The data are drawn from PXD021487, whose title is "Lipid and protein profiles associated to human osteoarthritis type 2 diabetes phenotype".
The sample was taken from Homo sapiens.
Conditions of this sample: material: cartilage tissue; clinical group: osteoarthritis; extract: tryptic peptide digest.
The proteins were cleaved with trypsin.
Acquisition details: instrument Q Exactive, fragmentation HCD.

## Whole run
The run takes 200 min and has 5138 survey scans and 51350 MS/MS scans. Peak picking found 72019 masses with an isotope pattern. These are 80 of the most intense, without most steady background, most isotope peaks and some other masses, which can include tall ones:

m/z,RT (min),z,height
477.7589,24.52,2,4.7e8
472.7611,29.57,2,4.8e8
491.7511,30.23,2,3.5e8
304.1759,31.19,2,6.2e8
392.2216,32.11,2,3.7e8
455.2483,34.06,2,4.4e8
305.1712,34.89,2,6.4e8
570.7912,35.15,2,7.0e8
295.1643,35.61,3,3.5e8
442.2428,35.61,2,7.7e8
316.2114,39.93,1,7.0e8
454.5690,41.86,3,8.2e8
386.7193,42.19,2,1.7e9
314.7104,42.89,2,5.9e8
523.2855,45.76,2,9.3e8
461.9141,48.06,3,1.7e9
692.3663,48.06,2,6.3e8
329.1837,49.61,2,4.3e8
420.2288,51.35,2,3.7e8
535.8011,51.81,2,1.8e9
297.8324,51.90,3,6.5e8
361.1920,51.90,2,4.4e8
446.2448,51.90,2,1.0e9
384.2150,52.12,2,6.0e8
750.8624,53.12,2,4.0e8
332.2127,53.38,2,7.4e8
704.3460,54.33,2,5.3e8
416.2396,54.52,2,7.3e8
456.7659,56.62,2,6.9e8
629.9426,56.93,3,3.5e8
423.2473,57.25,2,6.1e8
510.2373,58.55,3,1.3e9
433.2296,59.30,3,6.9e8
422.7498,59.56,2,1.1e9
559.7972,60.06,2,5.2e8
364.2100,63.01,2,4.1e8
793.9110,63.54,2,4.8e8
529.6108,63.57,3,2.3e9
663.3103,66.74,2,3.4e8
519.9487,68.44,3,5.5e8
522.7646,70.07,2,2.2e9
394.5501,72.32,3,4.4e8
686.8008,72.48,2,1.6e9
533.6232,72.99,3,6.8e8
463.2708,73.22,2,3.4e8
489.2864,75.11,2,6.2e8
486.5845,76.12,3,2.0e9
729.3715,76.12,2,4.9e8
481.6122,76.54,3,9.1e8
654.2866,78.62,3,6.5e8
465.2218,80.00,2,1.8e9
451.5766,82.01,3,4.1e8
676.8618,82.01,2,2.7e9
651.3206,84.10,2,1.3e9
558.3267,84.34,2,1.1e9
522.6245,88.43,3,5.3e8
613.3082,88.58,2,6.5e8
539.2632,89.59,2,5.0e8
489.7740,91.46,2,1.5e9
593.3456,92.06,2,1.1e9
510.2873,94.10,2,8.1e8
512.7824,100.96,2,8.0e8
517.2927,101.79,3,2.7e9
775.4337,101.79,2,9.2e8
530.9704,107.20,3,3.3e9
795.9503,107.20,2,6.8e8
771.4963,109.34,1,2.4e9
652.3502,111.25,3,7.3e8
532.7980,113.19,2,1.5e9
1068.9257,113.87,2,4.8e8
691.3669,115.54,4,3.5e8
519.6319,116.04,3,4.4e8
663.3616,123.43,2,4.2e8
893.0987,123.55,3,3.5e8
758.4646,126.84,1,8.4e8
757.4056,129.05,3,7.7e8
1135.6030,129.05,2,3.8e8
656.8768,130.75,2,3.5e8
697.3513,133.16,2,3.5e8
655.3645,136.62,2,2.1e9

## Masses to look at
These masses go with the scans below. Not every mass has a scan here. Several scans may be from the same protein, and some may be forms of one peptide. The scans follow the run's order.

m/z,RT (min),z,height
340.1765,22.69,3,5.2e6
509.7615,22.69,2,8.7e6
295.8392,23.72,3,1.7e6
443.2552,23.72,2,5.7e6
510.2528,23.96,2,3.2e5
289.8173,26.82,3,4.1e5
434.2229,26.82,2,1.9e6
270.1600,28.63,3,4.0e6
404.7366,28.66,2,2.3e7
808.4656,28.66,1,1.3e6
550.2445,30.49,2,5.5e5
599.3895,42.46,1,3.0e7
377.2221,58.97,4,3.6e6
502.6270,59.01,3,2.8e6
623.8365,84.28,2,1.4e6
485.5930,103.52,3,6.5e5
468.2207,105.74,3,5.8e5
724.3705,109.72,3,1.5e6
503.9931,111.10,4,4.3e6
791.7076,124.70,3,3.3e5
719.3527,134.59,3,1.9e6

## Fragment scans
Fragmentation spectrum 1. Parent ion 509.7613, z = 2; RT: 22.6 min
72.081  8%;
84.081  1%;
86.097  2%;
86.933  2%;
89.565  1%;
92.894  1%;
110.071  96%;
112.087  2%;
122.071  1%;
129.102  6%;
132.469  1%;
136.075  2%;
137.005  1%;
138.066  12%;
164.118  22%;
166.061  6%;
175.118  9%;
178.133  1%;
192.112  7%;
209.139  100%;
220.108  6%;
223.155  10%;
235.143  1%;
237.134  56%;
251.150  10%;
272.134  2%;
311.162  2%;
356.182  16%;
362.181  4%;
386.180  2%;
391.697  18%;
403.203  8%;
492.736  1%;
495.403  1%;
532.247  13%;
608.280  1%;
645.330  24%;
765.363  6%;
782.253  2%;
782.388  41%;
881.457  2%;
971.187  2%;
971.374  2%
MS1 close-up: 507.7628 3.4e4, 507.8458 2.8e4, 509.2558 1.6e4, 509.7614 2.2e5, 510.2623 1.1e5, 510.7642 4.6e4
Matched peaks:
175.12,y1 +R
403.20,y3 +NN
532.25,y4 +E
645.33,y5 +L
782.39,y6 +H
391.70,y6++
881.46,y7 +V
237.13,b2 +HV
272.13,y2-NH3
386.18,y3-NH3
765.36,y6-NH3
356.18,b3-H2O
209.14,a2
223.16,internal-HL-CO
251.15,internal-HL
72.08,immonium V
86.10,immonium L/I
110.07,immonium H
112.09,immonium R-NH3
Leading candidate: HVHLENNR
Chance of being right: 99%
Lower-ranked matches: none

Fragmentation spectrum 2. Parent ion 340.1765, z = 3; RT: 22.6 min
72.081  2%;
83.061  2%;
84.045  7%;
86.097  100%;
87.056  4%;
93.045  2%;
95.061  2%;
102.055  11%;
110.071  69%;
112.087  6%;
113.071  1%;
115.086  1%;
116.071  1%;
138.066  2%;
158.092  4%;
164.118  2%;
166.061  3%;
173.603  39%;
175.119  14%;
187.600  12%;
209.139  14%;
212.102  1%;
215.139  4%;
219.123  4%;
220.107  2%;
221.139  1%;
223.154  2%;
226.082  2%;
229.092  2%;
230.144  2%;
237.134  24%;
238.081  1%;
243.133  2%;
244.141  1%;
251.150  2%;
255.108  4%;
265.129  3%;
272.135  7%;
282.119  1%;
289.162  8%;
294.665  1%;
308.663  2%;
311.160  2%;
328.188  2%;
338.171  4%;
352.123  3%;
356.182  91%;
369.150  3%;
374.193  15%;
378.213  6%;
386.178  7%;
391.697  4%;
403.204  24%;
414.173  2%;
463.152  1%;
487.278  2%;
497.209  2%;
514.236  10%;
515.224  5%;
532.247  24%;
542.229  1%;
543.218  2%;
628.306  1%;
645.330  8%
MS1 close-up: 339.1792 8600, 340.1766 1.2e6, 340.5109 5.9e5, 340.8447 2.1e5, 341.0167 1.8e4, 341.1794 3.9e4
Same neutral mass as scan 1, at another charge and at about the same time. Shared peaks include scan 1's b2, y1, y3, y4, y5 and y6++.
Matched peaks:
175.12,y1 +R
289.16,y2 +N
403.20,y3 +N
532.25,y4 +E
645.33,y5 +L
391.70,y6++ +H
237.13,b2 +HV
374.19,b3 +H
187.60,b3++
487.28,b4 +L
244.14,b4++
308.66,b5++ +E
158.09,y1-NH3
272.14,y2-NH3
386.18,y3-NH3
514.24,y4-H2O
515.22,y4-NH3
628.31,y5-NH3
219.12,b2-H2O
356.18,b3-H2O
209.14,a2
215.14,internal-LE-CO
223.15,internal-HL-CO
229.09,internal-NN
243.13,internal-LE
251.15,internal-HL
72.08,immonium V
84.05,immonium E-H2O
86.10,immonium L/I
87.06,immonium N
102.06,immonium E
110.07,immonium H
112.09,immonium R-NH3
Leading candidate: HVHLENNR
Chance of being right: 99%
Lower-ranked matches: none

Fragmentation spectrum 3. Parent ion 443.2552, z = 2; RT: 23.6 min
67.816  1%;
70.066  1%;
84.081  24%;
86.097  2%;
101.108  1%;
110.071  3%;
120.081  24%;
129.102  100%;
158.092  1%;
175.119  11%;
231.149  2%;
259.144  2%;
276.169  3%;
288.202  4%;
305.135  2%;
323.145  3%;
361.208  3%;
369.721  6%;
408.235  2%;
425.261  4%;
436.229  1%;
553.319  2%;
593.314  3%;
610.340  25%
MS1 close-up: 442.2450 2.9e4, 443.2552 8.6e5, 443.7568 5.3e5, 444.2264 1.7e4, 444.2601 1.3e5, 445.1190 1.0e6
Matched peaks:
175.12,y1 +R
288.20,y2 +I
425.26,y3 +H
553.32,y4 +Q
610.34,y5 +G
369.72,y6++ +K
276.17,b2 +FK
158.09,y1-NH3
408.24,y3-NH3
593.31,y5-NH3
361.21,y6-NH3++
259.14,b2-NH3
323.15,internal-GQH
436.23,internal-GQHI
84.08,immonium K-NH3
86.10,immonium L/I
101.11,immonium K
110.07,immonium H
120.08,immonium F
Leading candidate: FKGQHIR
Chance of being right: 99%
Lower-ranked matches: none

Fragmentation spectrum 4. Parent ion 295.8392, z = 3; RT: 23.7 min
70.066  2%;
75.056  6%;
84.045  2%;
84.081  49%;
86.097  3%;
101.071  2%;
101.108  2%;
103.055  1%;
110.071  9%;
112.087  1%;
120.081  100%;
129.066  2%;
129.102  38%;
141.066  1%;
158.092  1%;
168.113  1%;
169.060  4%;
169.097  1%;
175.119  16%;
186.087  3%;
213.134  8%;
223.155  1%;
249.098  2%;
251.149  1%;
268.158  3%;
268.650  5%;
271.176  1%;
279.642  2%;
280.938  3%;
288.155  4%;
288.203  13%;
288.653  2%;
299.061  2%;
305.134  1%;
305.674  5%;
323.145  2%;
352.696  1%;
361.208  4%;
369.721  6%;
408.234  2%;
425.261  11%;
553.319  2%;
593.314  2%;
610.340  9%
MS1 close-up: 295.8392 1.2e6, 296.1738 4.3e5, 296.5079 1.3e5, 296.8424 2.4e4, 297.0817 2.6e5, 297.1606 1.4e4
The same neutral mass as scan 3, at another charge and at about the same time. Shared peaks include that scan's y1, y2, y3, y4, y5 and y6++.
Matched peaks:
175.12,y1 +R
288.20,y2 +I
425.26,y3 +H
213.13,y3++
553.32,y4 +Q
610.34,y5 +G
305.67,y5++
369.72,y6++ +K
158.09,y1-NH3
271.18,y2-NH3
408.23,y3-NH3
268.65,y4-NH3++
593.31,y5-NH3
361.21,y6-NH3++
186.09,internal-GQ
223.16,internal-HI-CO
251.15,internal-HI
323.15,internal-GQH
84.05,immonium Q-NH3
84.08,immonium K-NH3
86.10,immonium L/I
101.07,immonium Q
101.11,immonium K
110.07,immonium H
112.09,immonium R-NH3
120.08,immonium F
Leading candidate: FKGQHIR
Chance of being right: 99%
Lower-ranked matches: none

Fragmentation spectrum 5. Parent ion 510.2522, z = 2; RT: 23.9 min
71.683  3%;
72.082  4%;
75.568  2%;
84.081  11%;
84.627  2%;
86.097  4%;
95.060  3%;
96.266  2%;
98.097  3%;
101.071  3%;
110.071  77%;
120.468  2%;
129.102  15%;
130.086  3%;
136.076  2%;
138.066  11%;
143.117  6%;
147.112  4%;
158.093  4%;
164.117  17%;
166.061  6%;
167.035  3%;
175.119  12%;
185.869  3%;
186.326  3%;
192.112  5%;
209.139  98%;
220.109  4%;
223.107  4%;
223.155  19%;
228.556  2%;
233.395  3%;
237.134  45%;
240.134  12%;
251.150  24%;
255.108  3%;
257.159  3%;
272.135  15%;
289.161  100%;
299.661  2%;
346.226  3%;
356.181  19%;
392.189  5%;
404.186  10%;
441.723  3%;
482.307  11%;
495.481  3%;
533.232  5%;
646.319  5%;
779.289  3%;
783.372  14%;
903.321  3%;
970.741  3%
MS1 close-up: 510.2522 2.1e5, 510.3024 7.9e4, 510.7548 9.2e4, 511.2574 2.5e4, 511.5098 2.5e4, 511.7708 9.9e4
Against scan 1, this peptide measures about 0.98 Da heavier. The peaks in common include scan 1's b2 and y1. Shifted by that mass, divided by the ion's charge: scan 1's y3 to 404.19, y4 to 533.23, y5 to 646.32, y6 to 783.37, y6++ to 392.19.
Matched peaks:
175.12,y1 +R
289.16,y2 +N
404.19,y3 +N[Deamidated]
533.23,y4 +E
646.32,y5 +L
783.37,y6 +H
392.19,y6++
441.72,y7++ +V
237.13,b2 +HV
158.09,y1-NH3
272.14,y2-NH3
356.18,b3-H2O
299.66,b5-H2O++
209.14,a2
223.16,internal-HL-CO
251.15,internal-HL
72.08,immonium V
86.10,immonium L/I
110.07,immonium H
Leading candidate: HVHLEN[Deamidated]NR
Chance of being right: 99%
Lower-ranked matches: none

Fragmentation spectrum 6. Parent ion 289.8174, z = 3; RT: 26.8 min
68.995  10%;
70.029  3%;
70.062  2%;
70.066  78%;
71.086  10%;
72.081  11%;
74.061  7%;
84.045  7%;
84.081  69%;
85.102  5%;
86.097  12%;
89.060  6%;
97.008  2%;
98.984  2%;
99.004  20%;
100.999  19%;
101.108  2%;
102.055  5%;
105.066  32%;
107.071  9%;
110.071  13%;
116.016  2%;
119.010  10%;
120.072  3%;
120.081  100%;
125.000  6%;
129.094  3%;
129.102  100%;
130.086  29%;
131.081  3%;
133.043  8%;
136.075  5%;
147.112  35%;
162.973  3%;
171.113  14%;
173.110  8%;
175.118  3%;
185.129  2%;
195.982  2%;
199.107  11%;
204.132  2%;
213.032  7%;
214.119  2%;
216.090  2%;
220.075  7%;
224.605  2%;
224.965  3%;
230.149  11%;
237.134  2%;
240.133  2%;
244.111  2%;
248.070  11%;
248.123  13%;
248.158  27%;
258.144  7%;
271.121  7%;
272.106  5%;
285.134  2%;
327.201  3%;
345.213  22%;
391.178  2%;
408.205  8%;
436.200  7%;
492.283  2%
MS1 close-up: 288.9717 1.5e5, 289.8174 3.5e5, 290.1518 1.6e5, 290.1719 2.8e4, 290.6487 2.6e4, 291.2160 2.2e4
Matched peaks:
147.11,y1 +K
74.06,y1++
248.16,y2 +T
345.21,y3 +P
173.11,y3++
492.28,y4 +F
248.07,b2 +SC[Carbamidomethyl]
129.10,y1-H2O
130.09,y1-NH3
230.15,y2-H2O
327.20,y3-H2O
220.08,a2
171.11,internal-PT-CO
199.11,internal-PT
436.20,internal-C[Carbamidomethyl]KF
70.07,immonium P
84.08,immonium K-NH3
101.11,immonium K
120.08,immonium F
133.04,immonium C(cam)
Leading candidate: SC[Carbamidomethyl]KFPTK
Chance of being right: 95%
Lower-ranked matches: none

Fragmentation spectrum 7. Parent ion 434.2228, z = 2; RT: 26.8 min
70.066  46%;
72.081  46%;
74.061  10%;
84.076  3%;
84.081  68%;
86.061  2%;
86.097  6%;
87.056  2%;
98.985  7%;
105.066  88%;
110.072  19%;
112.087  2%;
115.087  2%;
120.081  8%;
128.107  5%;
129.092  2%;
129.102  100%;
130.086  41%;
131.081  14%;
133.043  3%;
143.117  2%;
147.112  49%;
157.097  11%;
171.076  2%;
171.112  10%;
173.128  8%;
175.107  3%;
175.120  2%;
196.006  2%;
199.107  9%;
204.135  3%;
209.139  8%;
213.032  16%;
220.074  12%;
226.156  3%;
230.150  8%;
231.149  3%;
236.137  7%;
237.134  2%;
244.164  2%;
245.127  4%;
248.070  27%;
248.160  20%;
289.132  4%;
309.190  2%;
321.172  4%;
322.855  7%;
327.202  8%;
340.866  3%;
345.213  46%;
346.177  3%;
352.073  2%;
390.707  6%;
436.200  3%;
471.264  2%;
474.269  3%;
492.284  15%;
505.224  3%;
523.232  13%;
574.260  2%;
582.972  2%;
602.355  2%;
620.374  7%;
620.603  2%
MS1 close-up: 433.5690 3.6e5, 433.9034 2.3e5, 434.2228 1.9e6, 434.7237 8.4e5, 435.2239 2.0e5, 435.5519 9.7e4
The same neutral mass as scan 6, in a different charge state and at about the same time. Shared peaks include scan 6's b2, y1, y2, y3 and y4.
Matched peaks:
147.11,y1 +K
248.16,y2 +T
345.21,y3 +P
492.28,y4 +F
620.37,y5 +K
390.71,y6++ +C[Carbamidomethyl]
248.07,b2 +SC[Carbamidomethyl]
523.23,b4 +KF
129.10,y1-H2O
130.09,y1-NH3
230.15,y2-H2O
327.20,y3-H2O
474.27,y4-H2O
505.22,b4-H2O
220.07,a2
346.18,internal-FPT
436.20,internal-C[Carbamidomethyl]KF
70.07,immonium P
74.06,immonium T
84.08,immonium K-NH3
120.08,immonium F
133.04,immonium C(cam)
Leading candidate: SC[Carbamidomethyl]KFPTK
Chance of being right: 99%
Lower-ranked matches: none

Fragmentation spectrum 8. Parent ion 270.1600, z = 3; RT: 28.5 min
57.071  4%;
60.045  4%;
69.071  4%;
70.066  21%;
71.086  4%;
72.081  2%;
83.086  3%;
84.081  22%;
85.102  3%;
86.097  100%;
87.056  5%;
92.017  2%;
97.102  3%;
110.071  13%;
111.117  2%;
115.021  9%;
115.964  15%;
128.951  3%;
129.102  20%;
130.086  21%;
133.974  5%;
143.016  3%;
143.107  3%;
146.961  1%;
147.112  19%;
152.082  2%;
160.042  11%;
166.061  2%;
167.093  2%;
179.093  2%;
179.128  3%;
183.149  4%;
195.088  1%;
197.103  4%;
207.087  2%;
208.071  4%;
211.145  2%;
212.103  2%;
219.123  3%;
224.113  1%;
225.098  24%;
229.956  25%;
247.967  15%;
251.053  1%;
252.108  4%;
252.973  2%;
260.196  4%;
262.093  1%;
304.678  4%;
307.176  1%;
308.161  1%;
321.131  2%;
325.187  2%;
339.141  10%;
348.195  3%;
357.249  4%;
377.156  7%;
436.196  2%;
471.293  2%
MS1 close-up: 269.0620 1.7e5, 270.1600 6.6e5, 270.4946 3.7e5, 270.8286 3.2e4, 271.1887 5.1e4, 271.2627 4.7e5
Matched peaks:
147.11,y1 +K
260.20,y2 +L
357.25,y3 +P
179.13,y3++
471.29,y4 +N
304.68,y5++ +H
348.20,y6++ +S
129.10,y1-H2O
130.09,y1-NH3
183.15,internal-PL-CO
197.10,internal-SH-CO
207.09,internal-SH-H2O
211.15,internal-PL
212.10,internal-NP
224.11,internal-HN-CO
225.10,internal-SH
252.11,internal-HN
321.13,internal-SHN-H2O
325.19,internal-NPL
339.14,internal-SHN
436.20,internal-SHNP
60.05,immonium S
70.07,immonium P
84.08,immonium K-NH3
86.10,immonium L/I
87.06,immonium N
110.07,immonium H
Leading candidate: LSHNPLK
Chance of being right: 99%
Lower-ranked matches: none

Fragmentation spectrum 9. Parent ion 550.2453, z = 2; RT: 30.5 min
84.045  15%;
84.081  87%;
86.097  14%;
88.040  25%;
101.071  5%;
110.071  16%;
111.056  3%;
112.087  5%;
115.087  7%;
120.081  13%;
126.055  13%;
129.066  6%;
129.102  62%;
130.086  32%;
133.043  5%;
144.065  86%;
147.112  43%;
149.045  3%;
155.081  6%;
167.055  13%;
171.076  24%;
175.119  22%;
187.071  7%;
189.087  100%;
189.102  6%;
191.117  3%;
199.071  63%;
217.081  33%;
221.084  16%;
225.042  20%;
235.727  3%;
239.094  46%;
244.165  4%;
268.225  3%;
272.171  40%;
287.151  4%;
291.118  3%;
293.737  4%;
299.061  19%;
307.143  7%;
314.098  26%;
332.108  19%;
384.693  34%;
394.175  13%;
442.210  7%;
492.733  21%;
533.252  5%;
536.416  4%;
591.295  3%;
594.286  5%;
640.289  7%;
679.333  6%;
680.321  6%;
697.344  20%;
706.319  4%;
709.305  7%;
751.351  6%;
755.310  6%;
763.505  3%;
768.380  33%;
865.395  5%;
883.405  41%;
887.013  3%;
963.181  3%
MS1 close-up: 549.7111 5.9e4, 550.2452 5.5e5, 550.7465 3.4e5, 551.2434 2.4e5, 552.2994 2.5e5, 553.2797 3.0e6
Matched peaks:
147.11,y1 +K
307.14,y2 +C[Carbamidomethyl]
394.18,y3 +S
697.34,y5 +FR
768.38,y6 +A
384.69,y6++
883.41,y7 +D
442.21,y7++
492.73,y8++ +T
217.08,b2 +DT
332.11,b3 +D
706.32,b6 +AFR
129.10,y1-H2O
130.09,y1-NH3
533.25,y4-NH3
679.33,y5-H2O
680.32,y5-NH3
751.35,y6-NH3
865.40,y7-H2O
199.07,b2-H2O
314.10,b3-H2O
88.04,a1
189.09,a2
187.07,internal-DA
84.08,immonium K-NH3
112.09,immonium R-NH3
120.08,immonium F
133.04,immonium C(cam)
Leading candidate: DTDAFRSC[Carbamidomethyl]K
Chance of being right: 99%
Lower-ranked matches: none

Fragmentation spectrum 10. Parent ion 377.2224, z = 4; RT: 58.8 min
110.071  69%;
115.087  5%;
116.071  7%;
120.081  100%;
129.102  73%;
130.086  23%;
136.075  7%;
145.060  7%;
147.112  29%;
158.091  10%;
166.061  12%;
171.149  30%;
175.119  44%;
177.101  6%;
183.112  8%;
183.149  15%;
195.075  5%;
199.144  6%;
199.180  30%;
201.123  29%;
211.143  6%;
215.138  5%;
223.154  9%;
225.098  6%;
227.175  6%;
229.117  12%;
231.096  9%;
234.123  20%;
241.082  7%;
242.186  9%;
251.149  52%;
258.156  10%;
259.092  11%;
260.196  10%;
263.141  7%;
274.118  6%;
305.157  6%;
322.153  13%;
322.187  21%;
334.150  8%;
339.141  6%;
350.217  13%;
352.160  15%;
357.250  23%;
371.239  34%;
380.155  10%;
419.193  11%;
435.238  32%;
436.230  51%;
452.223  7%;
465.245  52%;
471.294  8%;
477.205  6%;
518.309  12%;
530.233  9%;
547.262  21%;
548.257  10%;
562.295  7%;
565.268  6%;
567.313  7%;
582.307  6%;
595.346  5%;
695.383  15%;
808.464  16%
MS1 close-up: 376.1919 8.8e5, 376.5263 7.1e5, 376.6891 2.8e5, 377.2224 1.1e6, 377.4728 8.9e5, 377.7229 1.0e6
Compared with scan 8, this peptide measures about 697.40 Da heavier. Recurring here: that scan's y1, y2, y3 and y4.
Matched peaks:
147.11,y1 +K
260.20,y2 +L
357.25,y3 +P
471.29,y4 +N
695.38,y6 +SH
808.46,y7 +L
199.14,b2 +VV
129.10,y1-H2O
130.09,y1-NH3
242.19,y2-H2O
171.15,a2
339.14,internal-SHN
452.22,internal-LSHN
110.07,immonium H
Leading candidate: VVEELKLSHNPLK
Chance of being right: 99%
Lower-ranked matches: none
Likely interfering peptide: LHVDPENFR [z=3] - y1 175.12, b2 251.15, y2 322.19, b3 350.22, y3 436.23, b4 465.25, b5 562.30, y4 565.27

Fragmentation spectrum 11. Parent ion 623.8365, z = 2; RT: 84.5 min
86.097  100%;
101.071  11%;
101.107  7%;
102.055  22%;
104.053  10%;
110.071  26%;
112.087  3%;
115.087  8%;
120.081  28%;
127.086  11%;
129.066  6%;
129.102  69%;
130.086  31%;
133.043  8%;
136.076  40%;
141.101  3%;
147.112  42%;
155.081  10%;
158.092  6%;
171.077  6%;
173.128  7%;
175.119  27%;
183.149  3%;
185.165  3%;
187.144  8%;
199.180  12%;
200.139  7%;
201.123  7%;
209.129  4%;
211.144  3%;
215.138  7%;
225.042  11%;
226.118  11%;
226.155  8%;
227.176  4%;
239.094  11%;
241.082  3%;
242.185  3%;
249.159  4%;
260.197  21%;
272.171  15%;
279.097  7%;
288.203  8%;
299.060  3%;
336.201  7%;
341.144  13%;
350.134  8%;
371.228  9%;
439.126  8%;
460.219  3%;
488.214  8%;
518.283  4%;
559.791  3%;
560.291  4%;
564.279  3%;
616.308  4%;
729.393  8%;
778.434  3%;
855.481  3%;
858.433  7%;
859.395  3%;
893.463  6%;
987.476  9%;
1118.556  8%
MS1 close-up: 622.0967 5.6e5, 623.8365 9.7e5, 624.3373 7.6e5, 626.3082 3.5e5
Matched peaks:
147.11,y1 +K
260.20,y2 +L
518.28,y4 +EE
778.43,y6 +FL
893.46,y7 +D
559.79,y9++ +PQ
226.16,b2 +KP
616.31,b5 +QDF
729.39,b6 +L
858.43,b7 +E
987.48,b8 +E
129.10,y1-H2O
130.09,y1-NH3
242.19,y2-H2O
371.23,y3-H2O
209.13,b2-NH3
336.20,b3-H2O
101.11,a1
226.12,internal-PQ
341.14,internal-PQD
488.21,internal-PQDF
86.10,immonium L/I
101.07,immonium Q
102.06,immonium E
120.08,immonium F
560.29,y9++ 13C
Leading candidate: KPQDFLEELK
Chance of being right: 99%
Lower-ranked matches: none

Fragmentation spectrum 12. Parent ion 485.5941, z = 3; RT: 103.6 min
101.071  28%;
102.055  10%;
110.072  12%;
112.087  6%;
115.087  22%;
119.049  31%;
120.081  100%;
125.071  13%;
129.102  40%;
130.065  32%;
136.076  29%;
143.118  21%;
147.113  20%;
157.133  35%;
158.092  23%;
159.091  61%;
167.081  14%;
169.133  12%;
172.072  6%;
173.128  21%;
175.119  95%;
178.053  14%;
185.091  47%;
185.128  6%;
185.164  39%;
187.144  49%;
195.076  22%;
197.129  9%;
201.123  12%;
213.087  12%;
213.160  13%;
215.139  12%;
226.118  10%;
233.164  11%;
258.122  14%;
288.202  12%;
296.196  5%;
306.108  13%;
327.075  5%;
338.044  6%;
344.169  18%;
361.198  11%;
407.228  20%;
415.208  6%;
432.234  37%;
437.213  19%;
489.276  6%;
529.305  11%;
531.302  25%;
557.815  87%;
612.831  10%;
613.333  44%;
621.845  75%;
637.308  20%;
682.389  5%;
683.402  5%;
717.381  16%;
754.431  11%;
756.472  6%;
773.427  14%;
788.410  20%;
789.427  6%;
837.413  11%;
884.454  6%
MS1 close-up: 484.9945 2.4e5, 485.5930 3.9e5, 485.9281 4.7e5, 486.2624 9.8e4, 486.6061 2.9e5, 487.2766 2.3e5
Matched peaks:
175.12,y1 +R
361.20,y2 +W
432.23,y3 +A
531.30,y4 +V
717.38,y5 +W
529.31,y8++ +IRA
557.82,y9++ +G
621.85,y10++ +Q
213.09,b2 +DP
158.09,y1-NH3
344.17,y2-NH3
415.21,y3-NH3
613.33,y10-NH3++
195.08,b2-H2O
185.09,a2
226.12,internal-PQ
258.12,internal-AW
101.07,immonium Q
112.09,immonium R-NH3
159.09,immonium W
Leading candidate: DPQGIRAWVAWR
Chance of being right: 99%
Lower-ranked matches: none

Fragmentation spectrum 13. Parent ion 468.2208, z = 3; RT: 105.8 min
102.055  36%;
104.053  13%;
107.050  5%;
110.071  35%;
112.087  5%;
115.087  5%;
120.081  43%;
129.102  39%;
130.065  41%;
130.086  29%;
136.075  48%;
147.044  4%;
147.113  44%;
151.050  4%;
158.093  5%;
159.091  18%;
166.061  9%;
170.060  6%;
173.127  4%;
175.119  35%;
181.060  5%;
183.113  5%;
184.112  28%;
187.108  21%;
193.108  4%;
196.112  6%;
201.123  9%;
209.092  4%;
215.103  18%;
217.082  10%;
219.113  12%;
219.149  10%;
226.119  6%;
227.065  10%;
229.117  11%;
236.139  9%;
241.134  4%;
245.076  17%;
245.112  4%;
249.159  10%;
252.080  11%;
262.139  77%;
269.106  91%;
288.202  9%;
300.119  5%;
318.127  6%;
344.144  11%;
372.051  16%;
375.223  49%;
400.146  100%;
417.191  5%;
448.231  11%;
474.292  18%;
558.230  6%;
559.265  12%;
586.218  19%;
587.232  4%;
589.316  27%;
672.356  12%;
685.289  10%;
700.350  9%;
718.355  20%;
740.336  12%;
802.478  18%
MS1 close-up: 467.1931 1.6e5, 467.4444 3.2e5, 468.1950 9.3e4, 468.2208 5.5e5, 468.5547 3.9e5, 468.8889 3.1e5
Matched peaks:
147.11,y1 +K
262.14,y2 +D
375.22,y3 +L
474.29,y4 +V
589.32,y5 +D
718.36,y6 +E
269.11,b2 +MH
400.15,b3 +M
586.22,b4 +W
685.29,b5 +V
129.10,y1-H2O
130.09,y1-NH3
245.11,y2-NH3
700.35,y6-H2O
559.27,y9-NH3++
558.23,a4
187.11,internal-DV-CO
201.12,internal-VE-CO
215.10,internal-DV
217.08,internal-ED-CO
227.07,internal-ED-H2O
229.12,internal-VE
245.08,internal-ED
318.13,internal-MW
344.14,internal-VED
417.19,internal-MWV
102.06,immonium E
104.05,immonium M
110.07,immonium H
159.09,immonium W
Leading candidate: MHMWVEDVLDK
Chance of being right: 99%
Lower-ranked matches: none

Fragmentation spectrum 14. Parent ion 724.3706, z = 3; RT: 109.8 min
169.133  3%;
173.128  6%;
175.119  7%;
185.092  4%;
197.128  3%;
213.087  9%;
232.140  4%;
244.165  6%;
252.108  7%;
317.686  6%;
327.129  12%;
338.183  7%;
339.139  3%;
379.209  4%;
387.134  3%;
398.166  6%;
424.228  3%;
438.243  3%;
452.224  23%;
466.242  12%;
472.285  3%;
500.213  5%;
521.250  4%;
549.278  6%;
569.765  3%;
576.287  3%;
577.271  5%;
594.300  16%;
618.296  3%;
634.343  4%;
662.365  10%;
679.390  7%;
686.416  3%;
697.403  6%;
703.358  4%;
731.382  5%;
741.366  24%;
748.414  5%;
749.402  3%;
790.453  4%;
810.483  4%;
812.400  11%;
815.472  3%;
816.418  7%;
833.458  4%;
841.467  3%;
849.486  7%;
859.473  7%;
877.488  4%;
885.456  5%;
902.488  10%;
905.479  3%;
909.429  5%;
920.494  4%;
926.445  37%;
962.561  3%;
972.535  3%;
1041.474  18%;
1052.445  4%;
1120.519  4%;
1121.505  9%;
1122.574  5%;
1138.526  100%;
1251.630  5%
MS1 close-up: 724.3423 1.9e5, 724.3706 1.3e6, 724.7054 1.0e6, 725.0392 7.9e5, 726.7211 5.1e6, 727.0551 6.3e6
Matched peaks:
175.12,y1 +R
232.14,y2 +G
379.21,y3 +F
466.24,y4 +S
594.30,y5 +Q
741.37,y6 +F
812.40,y7 +A
926.45,y8 +N
1041.47,y9 +D
1138.53,y10 +P
569.77,y10++
338.18,b3 +LSH
452.22,b4 +N
549.28,b5 +P
662.37,b6 +L
833.46,b7 +K[Carbamyl]
920.49,b8 +S
576.29,y5-H2O
577.27,y5-NH3
909.43,y8-NH3
1120.52,y10-H2O
1121.51,y10-NH3
902.49,b8-H2O
173.13,a2
424.23,a4
185.09,internal-PD-CO
213.09,internal-PD
252.11,internal-HN
327.13,internal-PDN
339.14,internal-SHN
398.17,internal-PDNA
Leading candidate: LSHNPLK[Carbamyl]SIPDNAFQSFGR
Chance of being right: 90%
Lower-ranked matches: none

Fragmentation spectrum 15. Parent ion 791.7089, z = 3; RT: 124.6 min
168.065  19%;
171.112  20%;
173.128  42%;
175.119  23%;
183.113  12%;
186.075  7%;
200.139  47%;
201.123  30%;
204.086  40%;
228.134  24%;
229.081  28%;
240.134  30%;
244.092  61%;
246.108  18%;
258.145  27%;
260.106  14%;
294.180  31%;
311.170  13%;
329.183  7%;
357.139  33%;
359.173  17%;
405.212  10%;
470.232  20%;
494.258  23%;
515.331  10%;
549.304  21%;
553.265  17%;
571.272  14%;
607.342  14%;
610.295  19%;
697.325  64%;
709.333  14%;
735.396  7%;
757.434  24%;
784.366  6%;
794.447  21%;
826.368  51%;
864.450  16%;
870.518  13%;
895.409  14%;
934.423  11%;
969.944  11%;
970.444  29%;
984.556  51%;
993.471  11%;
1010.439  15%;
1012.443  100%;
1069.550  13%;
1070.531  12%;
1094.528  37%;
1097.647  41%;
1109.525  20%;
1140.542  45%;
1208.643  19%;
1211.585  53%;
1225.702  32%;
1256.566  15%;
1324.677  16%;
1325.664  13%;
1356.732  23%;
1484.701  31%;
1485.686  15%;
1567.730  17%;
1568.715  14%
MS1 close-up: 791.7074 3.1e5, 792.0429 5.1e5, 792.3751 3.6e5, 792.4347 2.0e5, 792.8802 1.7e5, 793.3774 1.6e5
Matched peaks:
175.12,y1 +R
553.27,y4 +YNT
610.30,y5 +G
697.33,y6 +S
826.37,y7 +E
1012.44,y8 +W
1140.54,y9 +K
1211.59,y10 +A
1324.68,y11 +L
1484.70,y12 +C[Carbamidomethyl]
171.11,b2 +GI
258.15,b3 +S
1567.73,y13-CH4SO
240.13,b3-H2O
Leading candidate: GISLANWM[Oxidation]C[Carbamidomethyl]LAKWESGYNTR
Chance of being right: 95%
Lower-ranked matches: none

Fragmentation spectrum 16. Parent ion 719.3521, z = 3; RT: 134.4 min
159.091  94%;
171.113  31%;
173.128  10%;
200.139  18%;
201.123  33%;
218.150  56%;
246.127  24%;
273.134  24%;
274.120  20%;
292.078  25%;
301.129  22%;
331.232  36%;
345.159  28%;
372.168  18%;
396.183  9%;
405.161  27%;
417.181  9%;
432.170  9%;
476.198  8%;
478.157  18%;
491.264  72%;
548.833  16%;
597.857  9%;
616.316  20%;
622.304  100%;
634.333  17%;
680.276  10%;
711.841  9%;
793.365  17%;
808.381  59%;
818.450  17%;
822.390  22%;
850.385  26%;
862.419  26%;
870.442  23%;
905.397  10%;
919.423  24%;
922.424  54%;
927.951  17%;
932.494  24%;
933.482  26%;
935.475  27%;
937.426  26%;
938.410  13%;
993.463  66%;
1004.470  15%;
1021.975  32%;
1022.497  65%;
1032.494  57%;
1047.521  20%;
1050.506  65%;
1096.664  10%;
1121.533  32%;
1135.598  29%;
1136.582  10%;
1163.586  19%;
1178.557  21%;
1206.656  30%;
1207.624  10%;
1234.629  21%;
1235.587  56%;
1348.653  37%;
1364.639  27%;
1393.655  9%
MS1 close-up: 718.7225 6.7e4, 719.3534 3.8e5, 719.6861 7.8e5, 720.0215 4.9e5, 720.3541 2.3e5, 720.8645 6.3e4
Matched peaks:
218.15,y2 +AK
331.23,y3 +L
491.26,y4 +C[Carbamidomethyl]
622.30,y5 +M
808.38,y6 +W
922.42,y7 +N
993.46,y8 +A
870.44,y15++
927.95,y16++ +D
1021.98,y18++ +GM
171.11,b2 +LG
417.18,b4 +MD
793.37,b7 +GYR
850.39,b8 +G
1050.51,b10 +IS
1163.59,b11 +L
1234.63,b12 +A
1348.65,b13 +N
200.14,y2-H2O
201.12,y2-NH3
396.18,y6-NH3++
905.40,y7-NH3
1032.49,b10-H2O
822.39,a8
1135.60,a11
246.13,internal-C[Carbamidomethyl]L-CO
273.13,internal-NW-CO
274.12,internal-C[Carbamidomethyl]L
292.08,internal-MC[Carbamidomethyl]
301.13,internal-NW
345.16,internal-C[Carbamidomethyl]LA
372.17,internal-ANW
405.16,internal-MC[Carbamidomethyl]L
432.17,internal-NWM
476.20,internal-MC[Carbamidomethyl]LA
478.16,internal-WMC[Carbamidomethyl]
159.09,immonium W
Leading candidate: LGMDGYRGISLANWMC[Carbamidomethyl]LAK
Chance of being right: 99%
Lower-ranked matches: none

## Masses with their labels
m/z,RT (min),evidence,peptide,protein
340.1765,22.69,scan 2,HVHLENNR,CHAD
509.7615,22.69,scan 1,HVHLENNR,CHAD
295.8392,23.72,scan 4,FKGQHIR,CHAD
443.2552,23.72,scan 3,FKGQHIR,CHAD
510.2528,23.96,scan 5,HVHLEN[Deamidated]NR,CHAD
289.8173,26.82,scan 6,SC[Carbamidomethyl]KFPTK,CHAD
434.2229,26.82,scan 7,SC[Carbamidomethyl]KFPTK,CHAD
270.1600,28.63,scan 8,LSHNPLK,CHAD
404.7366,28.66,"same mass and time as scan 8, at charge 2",LSHNPLK,CHAD
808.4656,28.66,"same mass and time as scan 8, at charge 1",LSHNPLK,CHAD
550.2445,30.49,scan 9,DTDAFRSC[Carbamidomethyl]K,CHAD
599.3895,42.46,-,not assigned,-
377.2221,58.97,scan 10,VVEELKLSHNPLK,CHAD
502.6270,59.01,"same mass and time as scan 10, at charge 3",VVEELKLSHNPLK,CHAD
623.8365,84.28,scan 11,KPQDFLEELK,THBS4
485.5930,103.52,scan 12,DPQGIRAWVAWR,LYZ
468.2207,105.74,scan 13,MHMWVEDVLDK,PCYOX1
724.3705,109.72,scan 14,LSHNPLK[Carbamyl]SIPDNAFQSFGR,CHAD
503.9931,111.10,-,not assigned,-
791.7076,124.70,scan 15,GISLANWM[Oxidation]C[Carbamidomethyl]LAKWESGYNTR,LYZ
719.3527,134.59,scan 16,LGMDGYRGISLANWMC[Carbamidomethyl]LAK,LYZ

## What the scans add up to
- Scans 1, 2, 3, 4, 5, 6, 7, 8, 9, 10 and 14: 7 peptides of Chondroadherin (CHAD, O15335). These scans cover residues 220-244, 272-279 and 332-351 of its 359 residues.
- Scans 12, 15 and 16: 3 peptides of Lysozyme C (LYZ, P61626). These scans cover residues 33-59 and 120-131 of its 148 residues.